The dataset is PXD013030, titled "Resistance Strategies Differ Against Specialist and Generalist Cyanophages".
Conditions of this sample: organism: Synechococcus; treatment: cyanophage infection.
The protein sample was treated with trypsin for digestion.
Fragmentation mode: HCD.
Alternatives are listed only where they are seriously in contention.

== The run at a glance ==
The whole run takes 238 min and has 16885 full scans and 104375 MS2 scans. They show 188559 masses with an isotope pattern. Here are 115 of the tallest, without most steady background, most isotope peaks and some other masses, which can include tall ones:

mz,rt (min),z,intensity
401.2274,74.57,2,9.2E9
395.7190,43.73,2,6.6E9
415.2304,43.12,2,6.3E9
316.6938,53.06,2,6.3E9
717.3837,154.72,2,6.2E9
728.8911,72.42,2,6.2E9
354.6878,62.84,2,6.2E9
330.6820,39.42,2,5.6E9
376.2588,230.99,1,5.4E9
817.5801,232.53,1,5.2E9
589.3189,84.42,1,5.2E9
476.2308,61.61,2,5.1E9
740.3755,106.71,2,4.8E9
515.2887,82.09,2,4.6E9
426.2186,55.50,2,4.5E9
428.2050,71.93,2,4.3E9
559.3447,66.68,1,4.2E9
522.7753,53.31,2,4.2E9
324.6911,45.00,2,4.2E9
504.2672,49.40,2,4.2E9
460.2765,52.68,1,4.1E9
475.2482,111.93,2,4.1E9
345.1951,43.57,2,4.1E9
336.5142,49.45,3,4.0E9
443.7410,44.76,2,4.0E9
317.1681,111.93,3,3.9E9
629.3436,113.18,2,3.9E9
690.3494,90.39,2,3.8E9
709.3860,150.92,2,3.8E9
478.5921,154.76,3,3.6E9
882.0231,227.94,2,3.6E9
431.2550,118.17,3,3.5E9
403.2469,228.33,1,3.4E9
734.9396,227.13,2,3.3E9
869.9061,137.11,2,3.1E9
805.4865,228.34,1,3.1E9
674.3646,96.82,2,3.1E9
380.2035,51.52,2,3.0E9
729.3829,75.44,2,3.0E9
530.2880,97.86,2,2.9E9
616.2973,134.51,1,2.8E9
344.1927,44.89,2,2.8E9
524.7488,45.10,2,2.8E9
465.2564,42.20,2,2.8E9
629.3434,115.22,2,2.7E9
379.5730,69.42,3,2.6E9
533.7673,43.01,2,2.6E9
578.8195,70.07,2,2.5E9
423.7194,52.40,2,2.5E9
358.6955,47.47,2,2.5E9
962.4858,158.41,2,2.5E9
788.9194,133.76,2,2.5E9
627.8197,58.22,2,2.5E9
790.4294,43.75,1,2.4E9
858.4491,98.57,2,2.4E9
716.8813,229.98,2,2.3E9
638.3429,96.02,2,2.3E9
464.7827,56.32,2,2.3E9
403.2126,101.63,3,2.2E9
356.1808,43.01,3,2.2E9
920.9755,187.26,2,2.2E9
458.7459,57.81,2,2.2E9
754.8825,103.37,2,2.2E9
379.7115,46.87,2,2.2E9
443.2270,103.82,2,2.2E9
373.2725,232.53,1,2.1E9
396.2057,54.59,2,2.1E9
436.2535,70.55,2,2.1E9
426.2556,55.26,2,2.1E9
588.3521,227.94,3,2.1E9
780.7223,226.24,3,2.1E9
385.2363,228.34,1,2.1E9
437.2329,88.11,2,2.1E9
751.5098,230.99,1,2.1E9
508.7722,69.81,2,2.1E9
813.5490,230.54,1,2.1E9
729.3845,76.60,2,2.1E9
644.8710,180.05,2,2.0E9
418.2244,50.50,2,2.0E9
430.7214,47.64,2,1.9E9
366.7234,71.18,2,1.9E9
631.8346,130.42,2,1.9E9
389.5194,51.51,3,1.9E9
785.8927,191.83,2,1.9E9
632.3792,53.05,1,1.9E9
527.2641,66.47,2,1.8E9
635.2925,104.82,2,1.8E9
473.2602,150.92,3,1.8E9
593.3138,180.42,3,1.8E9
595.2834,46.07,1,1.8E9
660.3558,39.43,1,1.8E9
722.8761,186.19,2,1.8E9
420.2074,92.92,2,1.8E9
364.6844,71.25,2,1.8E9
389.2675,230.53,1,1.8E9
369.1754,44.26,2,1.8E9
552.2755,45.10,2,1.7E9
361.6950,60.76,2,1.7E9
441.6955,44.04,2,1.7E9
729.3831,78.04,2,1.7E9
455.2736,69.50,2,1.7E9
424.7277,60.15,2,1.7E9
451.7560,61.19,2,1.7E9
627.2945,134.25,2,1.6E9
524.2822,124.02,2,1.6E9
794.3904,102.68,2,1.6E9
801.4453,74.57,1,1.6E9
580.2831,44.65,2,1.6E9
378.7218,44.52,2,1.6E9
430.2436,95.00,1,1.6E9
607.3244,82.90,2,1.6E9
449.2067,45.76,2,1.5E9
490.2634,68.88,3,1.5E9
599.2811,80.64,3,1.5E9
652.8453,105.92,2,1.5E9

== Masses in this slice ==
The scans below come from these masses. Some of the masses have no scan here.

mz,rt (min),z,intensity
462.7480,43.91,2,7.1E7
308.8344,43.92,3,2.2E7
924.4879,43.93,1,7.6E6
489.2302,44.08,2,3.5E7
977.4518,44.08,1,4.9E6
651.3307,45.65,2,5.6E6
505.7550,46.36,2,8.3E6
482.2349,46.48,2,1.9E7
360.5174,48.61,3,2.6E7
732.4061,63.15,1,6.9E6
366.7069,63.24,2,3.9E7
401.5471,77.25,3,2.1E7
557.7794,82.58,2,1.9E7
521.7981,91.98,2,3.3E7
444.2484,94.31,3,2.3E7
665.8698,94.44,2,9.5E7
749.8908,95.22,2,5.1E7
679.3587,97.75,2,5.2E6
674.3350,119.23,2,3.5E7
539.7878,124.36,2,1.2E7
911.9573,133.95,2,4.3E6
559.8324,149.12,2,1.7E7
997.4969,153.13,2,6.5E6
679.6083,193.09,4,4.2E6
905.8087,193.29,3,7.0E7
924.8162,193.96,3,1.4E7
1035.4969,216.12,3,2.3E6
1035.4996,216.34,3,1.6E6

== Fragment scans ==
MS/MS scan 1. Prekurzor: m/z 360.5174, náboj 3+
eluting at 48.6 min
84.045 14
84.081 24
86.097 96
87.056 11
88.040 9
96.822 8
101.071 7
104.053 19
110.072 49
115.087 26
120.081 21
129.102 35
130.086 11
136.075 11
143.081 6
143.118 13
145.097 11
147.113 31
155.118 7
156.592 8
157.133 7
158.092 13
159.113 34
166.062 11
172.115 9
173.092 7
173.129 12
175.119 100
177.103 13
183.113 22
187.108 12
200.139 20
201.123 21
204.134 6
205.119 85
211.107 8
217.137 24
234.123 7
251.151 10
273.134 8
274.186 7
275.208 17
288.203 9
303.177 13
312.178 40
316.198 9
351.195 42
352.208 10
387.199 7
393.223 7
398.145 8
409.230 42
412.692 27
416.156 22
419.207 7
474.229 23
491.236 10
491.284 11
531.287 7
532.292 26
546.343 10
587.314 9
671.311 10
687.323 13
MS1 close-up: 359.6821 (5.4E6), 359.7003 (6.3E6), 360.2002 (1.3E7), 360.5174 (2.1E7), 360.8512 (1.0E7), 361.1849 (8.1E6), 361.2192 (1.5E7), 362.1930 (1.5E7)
Peak labels:
175.12  y1
86.10  imm. L/I
205.12  y3^2
110.07  imm. H
409.23  y3
312.18  y2
412.69  y6^2
115.09  a2
416.16  internal HYD
158.09  y1-NH3
687.32  y5
136.08  imm. Y
251.15  internal IH
671.31  b6
88.04  imm. D
156.59  y2^2
393.22  b4
143.08  b2
Top hit: AAIHYDPHR
Confidence: very high, 98%

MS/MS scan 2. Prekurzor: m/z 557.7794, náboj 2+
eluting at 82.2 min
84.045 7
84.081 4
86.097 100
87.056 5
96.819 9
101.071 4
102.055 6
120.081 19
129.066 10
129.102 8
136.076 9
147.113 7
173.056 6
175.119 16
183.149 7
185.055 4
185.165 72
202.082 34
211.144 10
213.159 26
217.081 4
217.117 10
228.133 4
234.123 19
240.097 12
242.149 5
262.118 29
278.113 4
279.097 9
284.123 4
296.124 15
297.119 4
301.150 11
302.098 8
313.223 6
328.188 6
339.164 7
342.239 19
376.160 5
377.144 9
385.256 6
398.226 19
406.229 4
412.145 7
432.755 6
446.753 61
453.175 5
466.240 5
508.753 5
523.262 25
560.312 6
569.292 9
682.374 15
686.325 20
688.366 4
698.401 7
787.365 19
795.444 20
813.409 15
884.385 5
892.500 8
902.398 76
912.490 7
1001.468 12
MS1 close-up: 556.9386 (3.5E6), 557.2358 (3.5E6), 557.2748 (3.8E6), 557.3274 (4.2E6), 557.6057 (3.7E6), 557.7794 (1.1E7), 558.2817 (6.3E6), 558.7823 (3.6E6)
Peak labels:
86.10  imm. L/I
902.40  y8
185.17  a2
213.16  b2
523.26  y5
686.33  y6
787.37  y7
175.12  y1
1001.47  y9
136.08  imm. Y
328.19  b3
884.39  y8-H2O
466.24  y4
278.11  internal YGG
217.08  internal DT
Top hit: IVDTYGGYAR
Confidence: very high, 99%

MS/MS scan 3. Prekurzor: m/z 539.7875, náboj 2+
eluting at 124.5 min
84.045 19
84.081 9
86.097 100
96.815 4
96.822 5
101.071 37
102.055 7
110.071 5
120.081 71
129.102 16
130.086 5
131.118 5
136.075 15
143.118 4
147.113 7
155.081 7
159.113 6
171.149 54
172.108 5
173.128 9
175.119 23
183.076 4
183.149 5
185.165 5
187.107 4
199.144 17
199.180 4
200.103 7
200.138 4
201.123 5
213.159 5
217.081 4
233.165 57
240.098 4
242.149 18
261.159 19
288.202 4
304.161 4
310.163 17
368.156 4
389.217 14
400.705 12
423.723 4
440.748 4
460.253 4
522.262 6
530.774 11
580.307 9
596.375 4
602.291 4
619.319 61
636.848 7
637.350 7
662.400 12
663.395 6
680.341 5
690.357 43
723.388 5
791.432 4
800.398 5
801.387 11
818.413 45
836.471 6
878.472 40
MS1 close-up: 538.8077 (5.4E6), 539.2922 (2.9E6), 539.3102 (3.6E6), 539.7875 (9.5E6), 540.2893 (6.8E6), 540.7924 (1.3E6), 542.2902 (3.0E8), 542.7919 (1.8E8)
Peak labels:
86.10  imm. L/I
120.08  imm. F
619.32  y5
233.17  a2
818.41  y7
690.36  y6
101.07  imm. Q
175.12  y1
84.05  imm. E-H2O
261.16  b2
242.15  internal LQ
310.16  y5^2
389.22  b3
400.71  y7-H2O^2
801.39  y7-NH3
200.10  internal QA
102.06  imm. E
522.26  y4
172.11  internal QA-CO
800.40  y7-H2O
602.29  y5-NH3
460.25  b4
304.16  y2
Top hit: FLQAPAFER
Confidence: very high, 99%

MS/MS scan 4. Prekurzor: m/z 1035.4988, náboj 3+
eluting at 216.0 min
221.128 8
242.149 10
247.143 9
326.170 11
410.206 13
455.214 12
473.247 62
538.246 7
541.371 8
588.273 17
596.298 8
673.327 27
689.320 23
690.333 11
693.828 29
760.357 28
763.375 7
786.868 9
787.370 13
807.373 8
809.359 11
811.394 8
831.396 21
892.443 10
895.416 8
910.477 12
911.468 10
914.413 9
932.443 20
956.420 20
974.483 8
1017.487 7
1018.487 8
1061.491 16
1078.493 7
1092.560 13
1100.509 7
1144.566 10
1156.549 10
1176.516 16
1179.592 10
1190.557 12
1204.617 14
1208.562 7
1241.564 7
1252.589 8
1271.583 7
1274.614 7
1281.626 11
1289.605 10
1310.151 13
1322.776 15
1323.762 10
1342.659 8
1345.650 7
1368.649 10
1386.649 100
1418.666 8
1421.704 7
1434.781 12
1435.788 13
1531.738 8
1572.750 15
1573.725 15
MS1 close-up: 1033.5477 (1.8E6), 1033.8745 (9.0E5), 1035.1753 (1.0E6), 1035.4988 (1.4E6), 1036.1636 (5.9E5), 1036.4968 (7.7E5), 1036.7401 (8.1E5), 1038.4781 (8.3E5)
Peak labels:
1386.65  y13
473.25  y4
693.83  y13^2
760.36  y7
689.32  y6
831.40  y8
932.44  y9
588.27  y5
1061.49  y10
1176.52  y11
787.37  y14^2 M+1
410.21  b3
455.21  internal PLDE
910.48  b9
326.17  internal PLD
1289.61  y12
1144.57  b11
1368.65  y13-H2O
786.87  y14^2
247.14  b2
811.39  b8
1271.58  y12-H2O
Top hit: FVYVSSAGVYAGSELWPLDETAATDPNSR picked at isotope +2
Confidence: very high, 99%

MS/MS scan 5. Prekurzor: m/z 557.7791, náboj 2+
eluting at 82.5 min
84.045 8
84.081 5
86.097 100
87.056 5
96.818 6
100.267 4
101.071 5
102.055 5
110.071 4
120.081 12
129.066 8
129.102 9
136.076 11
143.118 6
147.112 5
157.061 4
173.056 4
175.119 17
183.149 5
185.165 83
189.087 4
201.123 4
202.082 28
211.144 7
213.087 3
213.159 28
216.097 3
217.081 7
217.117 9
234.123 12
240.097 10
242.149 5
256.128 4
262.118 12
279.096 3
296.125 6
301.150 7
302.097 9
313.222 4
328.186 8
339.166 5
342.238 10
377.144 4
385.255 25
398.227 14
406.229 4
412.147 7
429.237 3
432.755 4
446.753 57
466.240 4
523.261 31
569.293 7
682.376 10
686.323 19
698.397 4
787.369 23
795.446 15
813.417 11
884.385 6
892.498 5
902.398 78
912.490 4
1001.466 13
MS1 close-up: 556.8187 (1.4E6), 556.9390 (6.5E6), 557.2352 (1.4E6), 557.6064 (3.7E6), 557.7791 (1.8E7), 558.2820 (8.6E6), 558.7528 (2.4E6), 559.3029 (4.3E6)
The same precursor as scan 2 and at about the same time. Shared peaks include scan 2's b3, y1, y4, y5, y6, y7, y8 and y9.
Peak labels:
86.10  imm. L/I
185.17  a2
902.40  y8
523.26  y5
213.16  b2
787.37  y7
686.32  y6
175.12  y1
1001.47  y9
136.08  imm. Y
328.19  b3
217.08  internal DT
884.39  y8-H2O
466.24  y4
189.09  internal DT-CO
429.24  b4
Top hit: IVDTYGGYAR
Confidence: very high, 99%

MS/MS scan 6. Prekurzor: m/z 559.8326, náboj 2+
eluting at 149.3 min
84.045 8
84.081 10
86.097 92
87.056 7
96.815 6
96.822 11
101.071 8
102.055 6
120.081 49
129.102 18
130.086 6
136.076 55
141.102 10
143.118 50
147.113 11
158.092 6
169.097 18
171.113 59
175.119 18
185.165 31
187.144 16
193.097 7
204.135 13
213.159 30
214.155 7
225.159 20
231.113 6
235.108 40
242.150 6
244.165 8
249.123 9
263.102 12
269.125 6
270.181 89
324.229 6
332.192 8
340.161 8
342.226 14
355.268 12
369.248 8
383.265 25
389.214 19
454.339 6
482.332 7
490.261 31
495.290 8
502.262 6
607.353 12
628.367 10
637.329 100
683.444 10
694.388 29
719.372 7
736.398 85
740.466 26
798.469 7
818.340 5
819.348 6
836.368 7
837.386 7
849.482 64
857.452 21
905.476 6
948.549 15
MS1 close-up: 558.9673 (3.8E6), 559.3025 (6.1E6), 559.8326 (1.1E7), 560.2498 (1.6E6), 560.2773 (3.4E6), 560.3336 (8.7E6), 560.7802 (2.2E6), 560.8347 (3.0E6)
Peak labels:
637.33  y6
86.10  imm. L/I
270.18  b3
736.40  y7
849.48  y8
171.11  b2
143.12  a2
120.08  imm. F
185.17  internal LV-CO
490.26  y5
213.16  internal LV
383.27  b4
389.21  y4
129.10  y1-H2O
948.55  y9
204.14  y2
355.27  a4
147.11  y1
84.08  imm. K-NH3
249.12  internal FT
101.07  imm. Q
84.05  imm. Q-NH3
332.19  y3
482.33  b5
719.37  y7-NH3
130.09  y1-NH3
231.11  internal FT-H2O
454.34  a5
Top hit: GLVLVFTGQGK
Confidence: very high, 99%

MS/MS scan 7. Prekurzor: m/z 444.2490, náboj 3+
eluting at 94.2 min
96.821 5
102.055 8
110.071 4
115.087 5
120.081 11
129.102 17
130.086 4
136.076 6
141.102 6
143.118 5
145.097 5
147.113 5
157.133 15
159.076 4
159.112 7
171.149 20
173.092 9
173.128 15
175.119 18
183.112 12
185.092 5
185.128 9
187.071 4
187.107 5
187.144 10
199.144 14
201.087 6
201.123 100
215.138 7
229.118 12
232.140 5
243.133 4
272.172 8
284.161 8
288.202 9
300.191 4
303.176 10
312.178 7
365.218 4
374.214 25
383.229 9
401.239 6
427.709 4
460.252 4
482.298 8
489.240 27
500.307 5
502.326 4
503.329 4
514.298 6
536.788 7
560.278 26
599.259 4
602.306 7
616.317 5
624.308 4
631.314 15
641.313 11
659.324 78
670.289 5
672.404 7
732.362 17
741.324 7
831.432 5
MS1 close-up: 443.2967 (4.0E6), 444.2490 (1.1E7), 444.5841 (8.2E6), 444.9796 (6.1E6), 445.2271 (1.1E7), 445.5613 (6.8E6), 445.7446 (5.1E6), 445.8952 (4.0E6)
Peak labels:
489.24  y5
560.28  y6
374.21  y4
171.15  a2
175.12  y1
732.36  y8
631.31  y7
199.14  b2
303.18  y3
383.23  b4-H2O
482.30  b5-H2O
401.24  b4
500.31  b5
232.14  y2
831.43  y9
300.19  b3
Top hit: VVTTVVTAADAAGR
Confidence: very high, 99%

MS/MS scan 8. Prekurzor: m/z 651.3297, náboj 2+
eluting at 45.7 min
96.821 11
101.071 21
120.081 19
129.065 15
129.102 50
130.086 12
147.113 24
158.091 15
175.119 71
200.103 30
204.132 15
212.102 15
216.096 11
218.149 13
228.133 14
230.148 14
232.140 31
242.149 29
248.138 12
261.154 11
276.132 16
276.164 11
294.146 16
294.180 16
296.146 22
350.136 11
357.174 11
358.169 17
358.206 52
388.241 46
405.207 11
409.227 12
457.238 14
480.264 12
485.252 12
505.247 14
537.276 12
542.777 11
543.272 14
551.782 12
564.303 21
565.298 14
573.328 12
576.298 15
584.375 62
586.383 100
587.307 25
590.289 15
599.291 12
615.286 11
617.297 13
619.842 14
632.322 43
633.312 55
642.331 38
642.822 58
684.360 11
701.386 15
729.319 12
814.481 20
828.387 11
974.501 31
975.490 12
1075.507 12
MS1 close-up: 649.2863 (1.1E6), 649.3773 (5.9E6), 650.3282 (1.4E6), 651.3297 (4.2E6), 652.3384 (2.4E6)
Peak labels:
642.82  p-NH3^2
358.21  y4
129.10  y1-H2O
642.33  p-H2O^2
974.50  y9
200.10  b3
587.31  y11^2
147.11  y1
101.07  a2
814.48  y8
701.39  y7
129.07  b2
212.10  internal PGG
204.13  y2
543.27  y10-NH3^2
729.32  b7
130.09  y1-NH3
573.33  y6
551.78  y10^2
684.36  y7-NH3
542.78  y10-H2O^2
261.15  y3
Top hit: GAAQC(+57.02)LQSKPGGK
Confidence: high, 90%

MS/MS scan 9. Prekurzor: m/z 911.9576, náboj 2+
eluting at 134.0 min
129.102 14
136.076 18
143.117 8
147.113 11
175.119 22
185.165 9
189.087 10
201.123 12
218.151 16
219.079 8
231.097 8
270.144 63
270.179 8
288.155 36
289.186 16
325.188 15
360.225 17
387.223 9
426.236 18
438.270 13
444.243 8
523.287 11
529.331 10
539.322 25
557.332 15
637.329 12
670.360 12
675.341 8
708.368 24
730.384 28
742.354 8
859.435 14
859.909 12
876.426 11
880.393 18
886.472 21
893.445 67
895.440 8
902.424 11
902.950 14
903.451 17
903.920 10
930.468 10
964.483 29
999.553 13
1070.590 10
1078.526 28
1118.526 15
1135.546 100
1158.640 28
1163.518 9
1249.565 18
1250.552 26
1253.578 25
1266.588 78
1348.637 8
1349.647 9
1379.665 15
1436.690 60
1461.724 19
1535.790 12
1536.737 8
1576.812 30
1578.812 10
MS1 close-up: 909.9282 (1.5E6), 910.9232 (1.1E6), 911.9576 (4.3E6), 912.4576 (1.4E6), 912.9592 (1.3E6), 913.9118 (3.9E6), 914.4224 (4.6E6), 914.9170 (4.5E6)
Peak labels:
1135.55  y12
1266.59  y13
893.45  y9
270.14  b3-H2O
1436.69  y15
288.16  b3
964.48  y10
1078.53  y11
539.32  b6-H2O
708.37  y7
426.24  b5-H2O
1249.57  y13-NH3
136.08  imm. Y
903.45  p-NH3^2
360.23  y4
218.15  y2
289.19  y3
557.33  b6
1379.67  y14
1118.53  y12-NH3
129.10  y1-H2O
859.44  b9
902.95  p-H2O^2
637.33  y6
201.12  y2-NH3
670.36  b7-H2O
876.43  y9-NH3
523.29  y5
147.11  y1
529.33  a6
930.47  b10
189.09  b2
387.22  b4
270.18  internal VGL
444.24  b5
Top hit: TSVVGLMGNAGQANYAAAK
Confidence: very high, 99%

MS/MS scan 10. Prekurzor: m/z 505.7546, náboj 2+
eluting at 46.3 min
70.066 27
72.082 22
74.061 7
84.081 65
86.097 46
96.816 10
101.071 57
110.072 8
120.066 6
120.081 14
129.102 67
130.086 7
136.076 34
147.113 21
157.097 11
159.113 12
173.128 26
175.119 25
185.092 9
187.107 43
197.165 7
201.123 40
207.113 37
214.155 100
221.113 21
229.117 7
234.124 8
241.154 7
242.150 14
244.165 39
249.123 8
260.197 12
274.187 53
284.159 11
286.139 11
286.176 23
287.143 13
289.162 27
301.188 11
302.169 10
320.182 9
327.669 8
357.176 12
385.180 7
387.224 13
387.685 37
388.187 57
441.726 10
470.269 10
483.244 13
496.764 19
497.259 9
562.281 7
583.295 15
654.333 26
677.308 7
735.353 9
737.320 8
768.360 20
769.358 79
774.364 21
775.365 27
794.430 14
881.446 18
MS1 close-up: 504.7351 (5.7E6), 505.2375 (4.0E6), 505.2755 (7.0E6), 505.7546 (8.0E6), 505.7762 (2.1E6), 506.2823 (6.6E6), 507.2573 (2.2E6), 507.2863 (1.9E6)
Peak labels:
214.16  a2
769.36  y7
101.07  a1
274.19  y2
86.10  imm. L/I
654.33  y6
175.12  y1
72.08  imm. V
583.30  y5
242.15  b2
357.18  b3
441.73  y8^2
327.67  y6^2
737.32  b7
110.07  imm. H
385.18  y7^2
Top hit: (+57.02)-ALDAGHDVR
Confidence: moderate, 75%

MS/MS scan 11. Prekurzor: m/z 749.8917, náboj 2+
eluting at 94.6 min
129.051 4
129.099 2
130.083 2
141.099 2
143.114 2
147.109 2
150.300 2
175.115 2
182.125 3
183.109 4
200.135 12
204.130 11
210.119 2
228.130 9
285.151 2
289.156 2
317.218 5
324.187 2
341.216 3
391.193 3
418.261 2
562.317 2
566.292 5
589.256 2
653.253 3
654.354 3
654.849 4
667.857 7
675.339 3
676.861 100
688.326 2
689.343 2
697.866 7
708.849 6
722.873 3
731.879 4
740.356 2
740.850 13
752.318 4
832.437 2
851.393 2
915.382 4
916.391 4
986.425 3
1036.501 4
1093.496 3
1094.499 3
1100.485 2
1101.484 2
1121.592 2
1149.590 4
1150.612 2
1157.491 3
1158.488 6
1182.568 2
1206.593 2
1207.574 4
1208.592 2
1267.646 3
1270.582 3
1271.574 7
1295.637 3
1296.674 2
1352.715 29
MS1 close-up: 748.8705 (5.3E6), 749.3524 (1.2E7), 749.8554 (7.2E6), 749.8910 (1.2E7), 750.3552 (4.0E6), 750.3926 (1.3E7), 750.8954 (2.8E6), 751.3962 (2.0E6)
Peak labels: no assignments
Top hit: no peptide assigned
Part of the spectrum fits: QVLGNAYVM(+15.99)DSER [z=2] - b3 341.22, y3 391.19, y5 653.25, y7 915.38, y8 986.43, y10 1157.49

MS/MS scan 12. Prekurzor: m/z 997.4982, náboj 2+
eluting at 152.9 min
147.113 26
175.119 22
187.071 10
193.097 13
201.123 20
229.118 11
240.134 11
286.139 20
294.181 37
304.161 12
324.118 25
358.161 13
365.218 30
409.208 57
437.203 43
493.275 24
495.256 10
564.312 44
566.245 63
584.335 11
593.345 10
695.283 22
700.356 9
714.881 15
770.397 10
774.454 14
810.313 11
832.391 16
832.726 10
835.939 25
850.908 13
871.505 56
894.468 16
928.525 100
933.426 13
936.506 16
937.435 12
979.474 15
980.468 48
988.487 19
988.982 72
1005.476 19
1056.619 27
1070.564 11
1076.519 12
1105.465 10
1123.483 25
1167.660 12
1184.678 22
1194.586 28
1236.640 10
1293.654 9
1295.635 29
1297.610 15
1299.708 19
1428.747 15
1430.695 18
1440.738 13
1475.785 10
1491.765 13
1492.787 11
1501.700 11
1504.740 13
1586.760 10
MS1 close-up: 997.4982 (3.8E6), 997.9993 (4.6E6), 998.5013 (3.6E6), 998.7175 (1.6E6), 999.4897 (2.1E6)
Peak labels:
928.53  y9
988.98  p-NH3^2
566.25  b5
409.21  a4
871.51  y8
564.31  y5
437.20  b4
294.18  y2
365.22  y3
1056.62  y10
147.11  y1
324.12  b3
835.94  y15^2
1123.48  b10
493.28  y4
1184.68  y11
695.28  b6
201.12  internal DL-CO
1299.71  y12
988.49  p-H2O^2
714.88  y13^2
1428.75  y13
774.45  y7
358.16  internal DLE
850.91  b16^2
1167.66  y11-NH3
584.34  y11-NH3^2
229.12  internal DL
810.31  b7
770.40  y14-H2O^2
Top hit: (-17.03)-QPDLEEDQKGPPIAQAFK
Confidence: very high, 99%

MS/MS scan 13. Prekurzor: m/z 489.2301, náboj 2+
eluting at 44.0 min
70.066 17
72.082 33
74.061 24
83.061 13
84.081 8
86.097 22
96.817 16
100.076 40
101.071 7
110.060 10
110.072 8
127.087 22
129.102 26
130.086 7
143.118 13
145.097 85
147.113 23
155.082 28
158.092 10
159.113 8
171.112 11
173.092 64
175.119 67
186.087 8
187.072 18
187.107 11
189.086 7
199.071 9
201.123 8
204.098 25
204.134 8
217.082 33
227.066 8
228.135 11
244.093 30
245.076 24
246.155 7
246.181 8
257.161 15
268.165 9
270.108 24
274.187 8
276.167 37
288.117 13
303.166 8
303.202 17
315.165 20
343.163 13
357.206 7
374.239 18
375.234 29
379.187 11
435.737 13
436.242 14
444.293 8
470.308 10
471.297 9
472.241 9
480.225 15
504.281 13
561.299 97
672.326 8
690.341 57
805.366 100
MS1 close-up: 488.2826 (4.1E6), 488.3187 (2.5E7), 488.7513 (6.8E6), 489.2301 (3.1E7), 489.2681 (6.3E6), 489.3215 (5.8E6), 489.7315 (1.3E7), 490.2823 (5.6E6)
Peak labels:
805.37  y7
561.30  y5
145.10  a2
175.12  y1
173.09  b2
690.34  y6
276.17  y2
217.08  internal TD
72.08  imm. V
375.23  y3
155.08  b2-H2O
245.08  internal DE
270.11  b3-H2O
74.06  imm. T
187.07  internal EG
480.23  p-H2O^2
504.28  y4
288.12  b3
158.09  y1-NH3
199.07  internal TD-H2O
672.33  y6-H2O
227.07  internal DE-H2O
201.12  internal VT
189.09  internal TD-CO
Top hit: ATDEGEVTR
Confidence: very high, 99%

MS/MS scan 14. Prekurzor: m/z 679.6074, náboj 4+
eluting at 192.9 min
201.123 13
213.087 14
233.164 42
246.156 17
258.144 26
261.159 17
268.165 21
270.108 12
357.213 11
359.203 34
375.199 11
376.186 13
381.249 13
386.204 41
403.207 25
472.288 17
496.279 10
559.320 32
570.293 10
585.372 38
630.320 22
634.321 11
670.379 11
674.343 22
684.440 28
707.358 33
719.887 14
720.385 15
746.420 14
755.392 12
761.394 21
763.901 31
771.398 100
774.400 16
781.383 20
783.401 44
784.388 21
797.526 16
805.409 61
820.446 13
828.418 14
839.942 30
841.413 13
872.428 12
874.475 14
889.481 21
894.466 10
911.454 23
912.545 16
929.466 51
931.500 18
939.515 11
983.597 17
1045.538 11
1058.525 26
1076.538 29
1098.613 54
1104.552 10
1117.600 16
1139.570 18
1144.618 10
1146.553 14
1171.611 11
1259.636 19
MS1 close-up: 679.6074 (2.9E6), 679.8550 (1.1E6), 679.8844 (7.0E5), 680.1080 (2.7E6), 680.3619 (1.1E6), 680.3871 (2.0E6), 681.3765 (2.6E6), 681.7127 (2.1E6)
Peak labels:
771.40  y7
929.47  y9
233.16  internal LF-CO
386.20  y7^2
707.36  b14^2
559.32  y5
763.90  b15^2
1076.54  y10
1058.53  y10-H2O
911.45  y9-H2O
630.32  b12^2
674.34  y6
268.17  internal PGL
1259.64  b12
931.50  b9
246.16  y2
261.16  internal LF
720.39  y14-NH3^2
213.09  internal DP
874.48  b8
719.89  y14-H2O^2
746.42  b7
820.45  b16^2
381.25  internal PGLL
755.39  b15-NH3^2
270.11  internal DPG
1171.61  y11-H2O
375.20  y3
1045.54  b10
1144.62  b11
Top hit: LPEHIGVQGNVDPGLLFGTPDAIEAR
Confidence: very high, 99%

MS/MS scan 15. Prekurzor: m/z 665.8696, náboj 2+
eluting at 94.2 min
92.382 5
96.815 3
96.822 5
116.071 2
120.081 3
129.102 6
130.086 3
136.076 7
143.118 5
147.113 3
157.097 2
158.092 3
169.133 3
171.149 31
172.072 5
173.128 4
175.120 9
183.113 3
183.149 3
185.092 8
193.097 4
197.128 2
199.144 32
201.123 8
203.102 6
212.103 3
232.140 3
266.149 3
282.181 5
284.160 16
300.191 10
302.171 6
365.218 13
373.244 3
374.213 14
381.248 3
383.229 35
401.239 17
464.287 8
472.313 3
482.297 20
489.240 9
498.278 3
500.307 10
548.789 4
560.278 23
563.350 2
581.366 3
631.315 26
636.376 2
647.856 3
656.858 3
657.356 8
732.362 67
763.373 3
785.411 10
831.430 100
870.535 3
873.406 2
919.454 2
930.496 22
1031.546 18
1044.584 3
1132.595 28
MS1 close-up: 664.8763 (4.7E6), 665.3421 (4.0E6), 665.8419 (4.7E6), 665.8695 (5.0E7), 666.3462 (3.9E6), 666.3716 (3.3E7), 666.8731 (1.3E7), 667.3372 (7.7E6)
Same neutral mass as scan 7, in a different charge state and at about the same time. Shared peaks include scan 7's y1, y2, y4, y5, y6, y7, y8 and y9.
Peak labels:
831.43  y9
732.36  y8
383.23  b4-H2O
199.14  b2
171.15  a2
1132.60  y12
631.32  y7
560.28  y6
930.50  y10
482.30  b5-H2O
1031.55  y11
401.24  b4
284.16  internal VTT-H2O
374.21  y4
300.19  b3
500.31  b5
489.24  y5
175.12  y1
201.12  internal VT
657.36  p-NH3^2
185.09  internal TT-H2O
203.10  internal TT
302.17  internal VTT
282.18  b3-H2O
173.13  internal VT-CO
472.31  a5
158.09  y1-NH3
232.14  y2
373.24  a4
581.37  b6-H2O
656.86  p-H2O^2
183.11  internal VT-H2O
Top hit: VVTTVVTAADAAGR
Confidence: very high, 99%

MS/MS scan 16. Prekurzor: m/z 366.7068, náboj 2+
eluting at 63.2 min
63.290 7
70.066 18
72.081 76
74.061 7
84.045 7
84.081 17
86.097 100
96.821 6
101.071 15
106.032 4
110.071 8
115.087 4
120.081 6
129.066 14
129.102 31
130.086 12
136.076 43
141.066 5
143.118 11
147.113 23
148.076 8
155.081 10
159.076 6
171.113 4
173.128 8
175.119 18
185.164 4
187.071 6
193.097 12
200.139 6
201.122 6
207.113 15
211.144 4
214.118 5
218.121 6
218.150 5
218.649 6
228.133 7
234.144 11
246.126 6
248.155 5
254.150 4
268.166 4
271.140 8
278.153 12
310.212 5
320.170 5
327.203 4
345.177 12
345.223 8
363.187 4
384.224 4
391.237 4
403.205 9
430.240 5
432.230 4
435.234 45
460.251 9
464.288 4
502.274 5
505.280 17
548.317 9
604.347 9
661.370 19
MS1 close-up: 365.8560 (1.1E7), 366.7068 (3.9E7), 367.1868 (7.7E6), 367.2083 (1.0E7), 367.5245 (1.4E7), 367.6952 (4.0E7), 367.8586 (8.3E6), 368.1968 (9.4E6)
Peak labels:
86.10  imm. L/I
72.08  imm. V
129.10  y1-H2O
147.11  y1
661.37  y6
505.28  y4
84.08  imm. K-NH3
101.07  a2
129.07  b2
130.09  y1-NH3
278.15  y2
604.35  y5
271.14  internal GVN
228.13  b3
200.14  a3
214.12  internal VN
384.22  internal GVNL
391.24  y3
327.20  internal VNL
Top hit: AGVNLMK
Confidence: very high, 99%

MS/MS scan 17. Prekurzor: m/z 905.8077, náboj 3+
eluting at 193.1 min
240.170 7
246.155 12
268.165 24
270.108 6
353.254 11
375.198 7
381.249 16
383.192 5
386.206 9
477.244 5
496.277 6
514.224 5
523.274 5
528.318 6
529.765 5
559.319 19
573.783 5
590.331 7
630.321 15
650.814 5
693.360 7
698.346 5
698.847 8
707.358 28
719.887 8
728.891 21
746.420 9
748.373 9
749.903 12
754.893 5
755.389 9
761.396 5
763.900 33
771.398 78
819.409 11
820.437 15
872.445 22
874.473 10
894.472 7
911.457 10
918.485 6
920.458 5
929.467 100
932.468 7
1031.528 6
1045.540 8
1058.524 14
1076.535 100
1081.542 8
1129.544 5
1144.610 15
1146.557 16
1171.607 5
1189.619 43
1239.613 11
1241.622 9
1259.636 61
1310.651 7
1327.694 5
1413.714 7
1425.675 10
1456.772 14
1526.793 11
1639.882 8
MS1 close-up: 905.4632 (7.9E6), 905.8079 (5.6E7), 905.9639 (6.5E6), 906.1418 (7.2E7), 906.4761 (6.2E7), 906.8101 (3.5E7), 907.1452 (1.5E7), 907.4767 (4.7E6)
Same neutral mass as scan 14, in a different charge state and at about the same time. Shared peaks include scan 14's b16^2, y2, y3, y5, y7, y7^2, y9 and y10.
Peak labels:
929.47  y9
1076.54  y10
771.40  y7
1259.64  b12
1189.62  y11
763.90  b15^2
707.36  b14^2
268.17  internal PGL
872.45  y8
728.89  y14^2
559.32  y5
381.25  internal PGLL
630.32  b12^2
1144.61  b11
820.44  b16^2
1456.77  y14
1058.52  y10-H2O
246.16  y2
1526.79  b15
874.47  b8
911.46  y9-H2O
746.42  b7
1241.62  b12-H2O
386.21  y7^2
755.39  b15-NH3^2
719.89  y14-H2O^2
698.85  b14-NH3^2
1639.88  b16
1045.54  b10
1413.71  b14
590.33  b5
375.20  y3
528.32  internal PGLLF
270.11  internal DPG
477.24  b4
754.89  b15-H2O^2
383.19  internal DPGL
523.27  b10^2
1171.61  y11-H2O
698.35  b14-H2O^2
529.77  y10-H2O^2
Top hit: LPEHIGVQGNVDPGLLFGTPDAIEAR
Confidence: very high, 99%

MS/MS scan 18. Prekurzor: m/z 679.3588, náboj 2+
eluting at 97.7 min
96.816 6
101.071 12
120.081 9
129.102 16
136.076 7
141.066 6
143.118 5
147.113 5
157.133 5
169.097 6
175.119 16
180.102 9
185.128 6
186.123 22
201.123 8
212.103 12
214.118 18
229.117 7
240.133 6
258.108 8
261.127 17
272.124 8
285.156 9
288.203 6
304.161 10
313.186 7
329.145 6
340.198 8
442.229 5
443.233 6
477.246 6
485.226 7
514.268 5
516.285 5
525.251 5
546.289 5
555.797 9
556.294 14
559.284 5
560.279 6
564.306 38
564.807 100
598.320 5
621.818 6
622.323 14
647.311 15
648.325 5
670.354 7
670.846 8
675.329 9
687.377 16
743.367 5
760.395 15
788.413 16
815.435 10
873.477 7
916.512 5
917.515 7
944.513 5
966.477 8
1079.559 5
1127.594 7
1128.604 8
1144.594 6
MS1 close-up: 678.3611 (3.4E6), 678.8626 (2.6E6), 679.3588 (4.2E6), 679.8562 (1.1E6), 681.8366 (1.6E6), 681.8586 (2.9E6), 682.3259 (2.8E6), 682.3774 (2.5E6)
Peak labels:
186.12  a2
214.12  b2
647.31  y6
760.40  y7
101.07  imm. Q
285.16  b3
670.85  p-NH3^2
272.12  internal AEA
670.35  p-H2O^2
873.48  y8
560.28  y5
1144.59  y11
598.32  b6
944.51  y9
743.37  y7-NH3
Top hit: NVAEAIISKNQGN
Confidence: very high, 99%

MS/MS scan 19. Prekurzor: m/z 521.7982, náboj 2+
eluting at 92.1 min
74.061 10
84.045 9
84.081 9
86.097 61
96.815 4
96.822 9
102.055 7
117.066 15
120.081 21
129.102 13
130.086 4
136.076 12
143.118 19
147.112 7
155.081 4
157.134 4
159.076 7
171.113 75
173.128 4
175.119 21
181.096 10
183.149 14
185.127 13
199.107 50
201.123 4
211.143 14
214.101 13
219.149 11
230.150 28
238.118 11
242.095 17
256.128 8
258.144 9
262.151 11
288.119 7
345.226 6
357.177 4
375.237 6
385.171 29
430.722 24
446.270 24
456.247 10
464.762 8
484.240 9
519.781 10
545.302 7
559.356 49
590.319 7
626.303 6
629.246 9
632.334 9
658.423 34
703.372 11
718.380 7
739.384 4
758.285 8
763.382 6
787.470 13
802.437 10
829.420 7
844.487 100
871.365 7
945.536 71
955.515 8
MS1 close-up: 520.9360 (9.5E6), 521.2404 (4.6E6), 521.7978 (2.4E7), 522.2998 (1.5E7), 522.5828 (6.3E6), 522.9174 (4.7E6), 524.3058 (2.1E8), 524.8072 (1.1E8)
Peak labels:
844.49  y8
171.11  a2
945.54  y9
86.10  imm. L/I
199.11  b2
559.36  y5
658.42  y6
385.17  b4
446.27  y4
175.12  y1
185.13  internal LA
787.47  y7
238.12  b3-H2O
262.15  y2
74.06  imm. T
456.25  a5
181.10  b2-H2O
84.05  imm. E-H2O
484.24  b5
464.76  y9-NH3^2
256.13  b3
288.12  internal TGE
159.08  internal TG
102.06  imm. E
375.24  y3
157.13  internal LA-CO
357.18  a4
201.12  internal IS
173.13  internal IS-CO
Top hit: PTGEVLAISR
Confidence: very high, 99%

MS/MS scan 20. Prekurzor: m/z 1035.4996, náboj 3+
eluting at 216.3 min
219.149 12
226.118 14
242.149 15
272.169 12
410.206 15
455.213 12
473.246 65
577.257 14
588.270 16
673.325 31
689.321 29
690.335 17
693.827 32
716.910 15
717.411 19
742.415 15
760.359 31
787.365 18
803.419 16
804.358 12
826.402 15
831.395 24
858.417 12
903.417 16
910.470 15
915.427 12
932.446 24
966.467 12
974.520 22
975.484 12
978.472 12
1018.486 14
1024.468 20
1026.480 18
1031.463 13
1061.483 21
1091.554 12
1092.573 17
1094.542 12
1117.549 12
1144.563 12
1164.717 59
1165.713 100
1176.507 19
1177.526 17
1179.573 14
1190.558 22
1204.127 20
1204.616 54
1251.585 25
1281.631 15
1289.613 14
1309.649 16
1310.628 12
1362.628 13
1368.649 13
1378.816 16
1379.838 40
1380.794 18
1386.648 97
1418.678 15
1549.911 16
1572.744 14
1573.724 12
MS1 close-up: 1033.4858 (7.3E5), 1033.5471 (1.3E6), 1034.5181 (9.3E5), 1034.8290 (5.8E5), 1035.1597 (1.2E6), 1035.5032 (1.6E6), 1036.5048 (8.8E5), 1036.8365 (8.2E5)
Peak labels:
1386.65  y13
473.25  y4
693.83  y13^2
760.36  y7
689.32  y6
932.45  y9
831.40  y8
1061.48  y10
1176.51  y11
588.27  y5
910.47  b9
410.21  b3
1289.61  y12
1572.74  y14
1368.65  y13-H2O
915.43  y9-NH3
219.15  a2
455.21  internal PLDE
1144.56  b11
Top hit: FVYVSSAGVYAGSELWPLDETAATDPNSR picked at isotope +2
Confidence: very high, 99%

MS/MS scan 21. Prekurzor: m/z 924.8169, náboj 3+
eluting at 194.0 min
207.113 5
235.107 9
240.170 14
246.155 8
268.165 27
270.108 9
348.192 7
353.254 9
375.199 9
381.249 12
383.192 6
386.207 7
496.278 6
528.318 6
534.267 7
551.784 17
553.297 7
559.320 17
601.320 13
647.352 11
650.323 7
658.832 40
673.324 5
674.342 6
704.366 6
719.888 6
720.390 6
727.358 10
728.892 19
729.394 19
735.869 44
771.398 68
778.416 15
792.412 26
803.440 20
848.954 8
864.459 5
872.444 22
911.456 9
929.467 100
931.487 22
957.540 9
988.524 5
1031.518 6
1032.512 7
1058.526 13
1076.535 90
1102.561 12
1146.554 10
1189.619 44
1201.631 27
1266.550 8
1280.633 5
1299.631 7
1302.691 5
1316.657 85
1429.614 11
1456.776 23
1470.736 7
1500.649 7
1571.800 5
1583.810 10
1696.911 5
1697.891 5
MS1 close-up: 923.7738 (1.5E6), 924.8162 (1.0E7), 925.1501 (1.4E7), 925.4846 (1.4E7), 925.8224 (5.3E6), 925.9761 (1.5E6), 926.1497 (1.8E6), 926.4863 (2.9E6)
Peak labels:
929.47  y9
1076.54  y10
1316.66  b12
771.40  y7
1189.62  y11
735.87  b14^2
658.83  b12^2
268.17  internal PGL
1201.63  b11
792.41  b15^2
1456.78  y14
872.44  y8
803.44  b7
729.39  y14^2 M+1
728.89  y14^2
559.32  y5
551.78  b10^2
601.32  b11^2
1058.53  y10-H2O
1102.56  b10
381.25  internal PGLL
647.35  b5
1583.81  b15
727.36  b14-NH3^2
270.11  internal DPG
911.46  y9-H2O
375.20  y3
246.16  y2
848.95  b16^2
1299.63  b12-NH3
534.27  b4
386.21  y7^2
650.32  b12-NH3^2
1470.74  b14
528.32  internal PGLLF
383.19  internal DPGL
720.39  y14-H2O^2 M+1
704.37  b6
719.89  y14-H2O^2
674.34  y6
1571.80  y15
988.52  b9
1696.91  b16
Top hit: LPEH(+57.02)IGVQGNVDPGLLFGTPDAIEAR
Confidence: very low, 15%
Alternatives: (+57.02)-LPEHIGVQGNVDPGLLFGTPDAIEAR - very low, 15%; LPE(+57.02)HIGVQGNVDPGLLFGTPDAIEAR - very low, 5%
The site of the modification is ambiguous.

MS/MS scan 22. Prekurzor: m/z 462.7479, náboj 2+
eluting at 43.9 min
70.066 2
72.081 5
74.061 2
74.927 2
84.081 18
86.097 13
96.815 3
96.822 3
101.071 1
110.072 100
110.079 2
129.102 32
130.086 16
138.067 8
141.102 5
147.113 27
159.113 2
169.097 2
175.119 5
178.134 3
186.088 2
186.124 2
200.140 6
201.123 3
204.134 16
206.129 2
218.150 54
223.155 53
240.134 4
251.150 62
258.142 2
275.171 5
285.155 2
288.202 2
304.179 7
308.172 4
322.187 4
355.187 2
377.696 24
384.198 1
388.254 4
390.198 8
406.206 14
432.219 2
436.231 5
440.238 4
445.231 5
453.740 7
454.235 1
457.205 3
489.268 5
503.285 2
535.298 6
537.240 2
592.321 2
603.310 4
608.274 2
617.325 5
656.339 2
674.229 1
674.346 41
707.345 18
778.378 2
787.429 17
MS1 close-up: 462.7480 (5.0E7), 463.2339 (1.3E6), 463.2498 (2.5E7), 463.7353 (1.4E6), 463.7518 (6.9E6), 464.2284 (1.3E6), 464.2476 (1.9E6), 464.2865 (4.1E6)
Peak labels:
110.07  imm. H
251.15  b2
218.15  y2
223.16  a2
674.35  y7
129.10  y1-H2O
147.11  y1
84.08  imm. K-NH3
707.35  b7
787.43  y8
130.09  y1-NH3
86.10  imm. L/I
390.20  y4
453.74  p-H2O^2
304.18  b3-H2O
535.30  b5
200.14  y2-H2O
489.27  y5
436.23  b4
72.08  imm. V
603.31  y6
322.19  b3
201.12  y2-NH3
592.32  b6
656.34  y7-H2O
778.38  b8
186.09  internal AN
285.16  internal ANV
454.24  p-NH3^2
Top hit: HLANVGDAK
Confidence: very high, 99%

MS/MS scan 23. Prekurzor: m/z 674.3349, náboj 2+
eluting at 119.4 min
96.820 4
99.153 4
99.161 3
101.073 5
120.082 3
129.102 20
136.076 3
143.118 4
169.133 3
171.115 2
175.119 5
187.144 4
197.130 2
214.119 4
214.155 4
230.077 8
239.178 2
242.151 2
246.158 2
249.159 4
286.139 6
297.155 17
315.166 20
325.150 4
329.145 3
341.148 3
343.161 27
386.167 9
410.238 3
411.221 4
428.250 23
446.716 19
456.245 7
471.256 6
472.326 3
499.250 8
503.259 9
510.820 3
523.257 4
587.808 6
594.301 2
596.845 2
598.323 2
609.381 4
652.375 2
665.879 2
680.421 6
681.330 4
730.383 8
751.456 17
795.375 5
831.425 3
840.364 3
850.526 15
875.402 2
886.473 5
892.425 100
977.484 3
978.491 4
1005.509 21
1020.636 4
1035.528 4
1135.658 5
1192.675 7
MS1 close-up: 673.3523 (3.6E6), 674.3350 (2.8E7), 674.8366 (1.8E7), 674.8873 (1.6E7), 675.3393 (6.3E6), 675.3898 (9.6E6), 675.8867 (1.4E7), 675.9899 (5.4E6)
Peak labels:
892.43  y8
343.16  b4
428.25  a5
1005.51  y9
315.17  a4
446.72  y8^2
503.26  y9^2
230.08  b3
456.25  b5
286.14  internal DGI
175.12  y1
795.38  y7
681.33  y6
523.26  y4
325.15  b4-H2O
120.08  imm. F
594.30  y5
875.40  y8-NH3
Top hit: GDGILPNSASFNR
Confidence: very high, 99%

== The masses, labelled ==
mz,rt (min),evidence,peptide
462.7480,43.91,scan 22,HLANVGDAK
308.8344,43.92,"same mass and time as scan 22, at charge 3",HLANVGDAK
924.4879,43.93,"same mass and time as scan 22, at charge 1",HLANVGDAK
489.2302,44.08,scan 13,ATDEGEVTR
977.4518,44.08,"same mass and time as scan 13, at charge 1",ATDEGEVTR
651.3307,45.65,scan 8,GAAQC(+57.02)LQSKPGGK
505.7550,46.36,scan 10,(+57.02)-ALDAGHDVR (uncertain)
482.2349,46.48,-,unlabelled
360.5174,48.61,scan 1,AAIHYDPHR
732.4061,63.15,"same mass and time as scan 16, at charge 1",AGVNLMK
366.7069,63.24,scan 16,AGVNLMK
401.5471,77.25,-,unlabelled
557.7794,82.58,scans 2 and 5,IVDTYGGYAR
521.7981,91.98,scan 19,PTGEVLAISR
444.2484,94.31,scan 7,VVTTVVTAADAAGR
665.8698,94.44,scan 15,VVTTVVTAADAAGR
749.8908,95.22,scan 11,unlabelled
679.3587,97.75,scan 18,NVAEAIISKNQGN
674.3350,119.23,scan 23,GDGILPNSASFNR
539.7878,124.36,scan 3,FLQAPAFER
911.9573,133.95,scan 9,TSVVGLMGNAGQANYAAAK
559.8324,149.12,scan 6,GLVLVFTGQGK
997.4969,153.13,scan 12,(-17.03)-QPDLEEDQKGPPIAQAFK
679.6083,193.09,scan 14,LPEHIGVQGNVDPGLLFGTPDAIEAR
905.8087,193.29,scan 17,LPEHIGVQGNVDPGLLFGTPDAIEAR
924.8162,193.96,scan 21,LPEH(+57.02)IGVQGNVDPGLLFGTPDAIEAR (only a guess)
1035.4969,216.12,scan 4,FVYVSSAGVYAGSELWPLDETAATDPNSR picked at isotope +2
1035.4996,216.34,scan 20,FVYVSSAGVYAGSELWPLDETAATDPNSR picked at isotope +2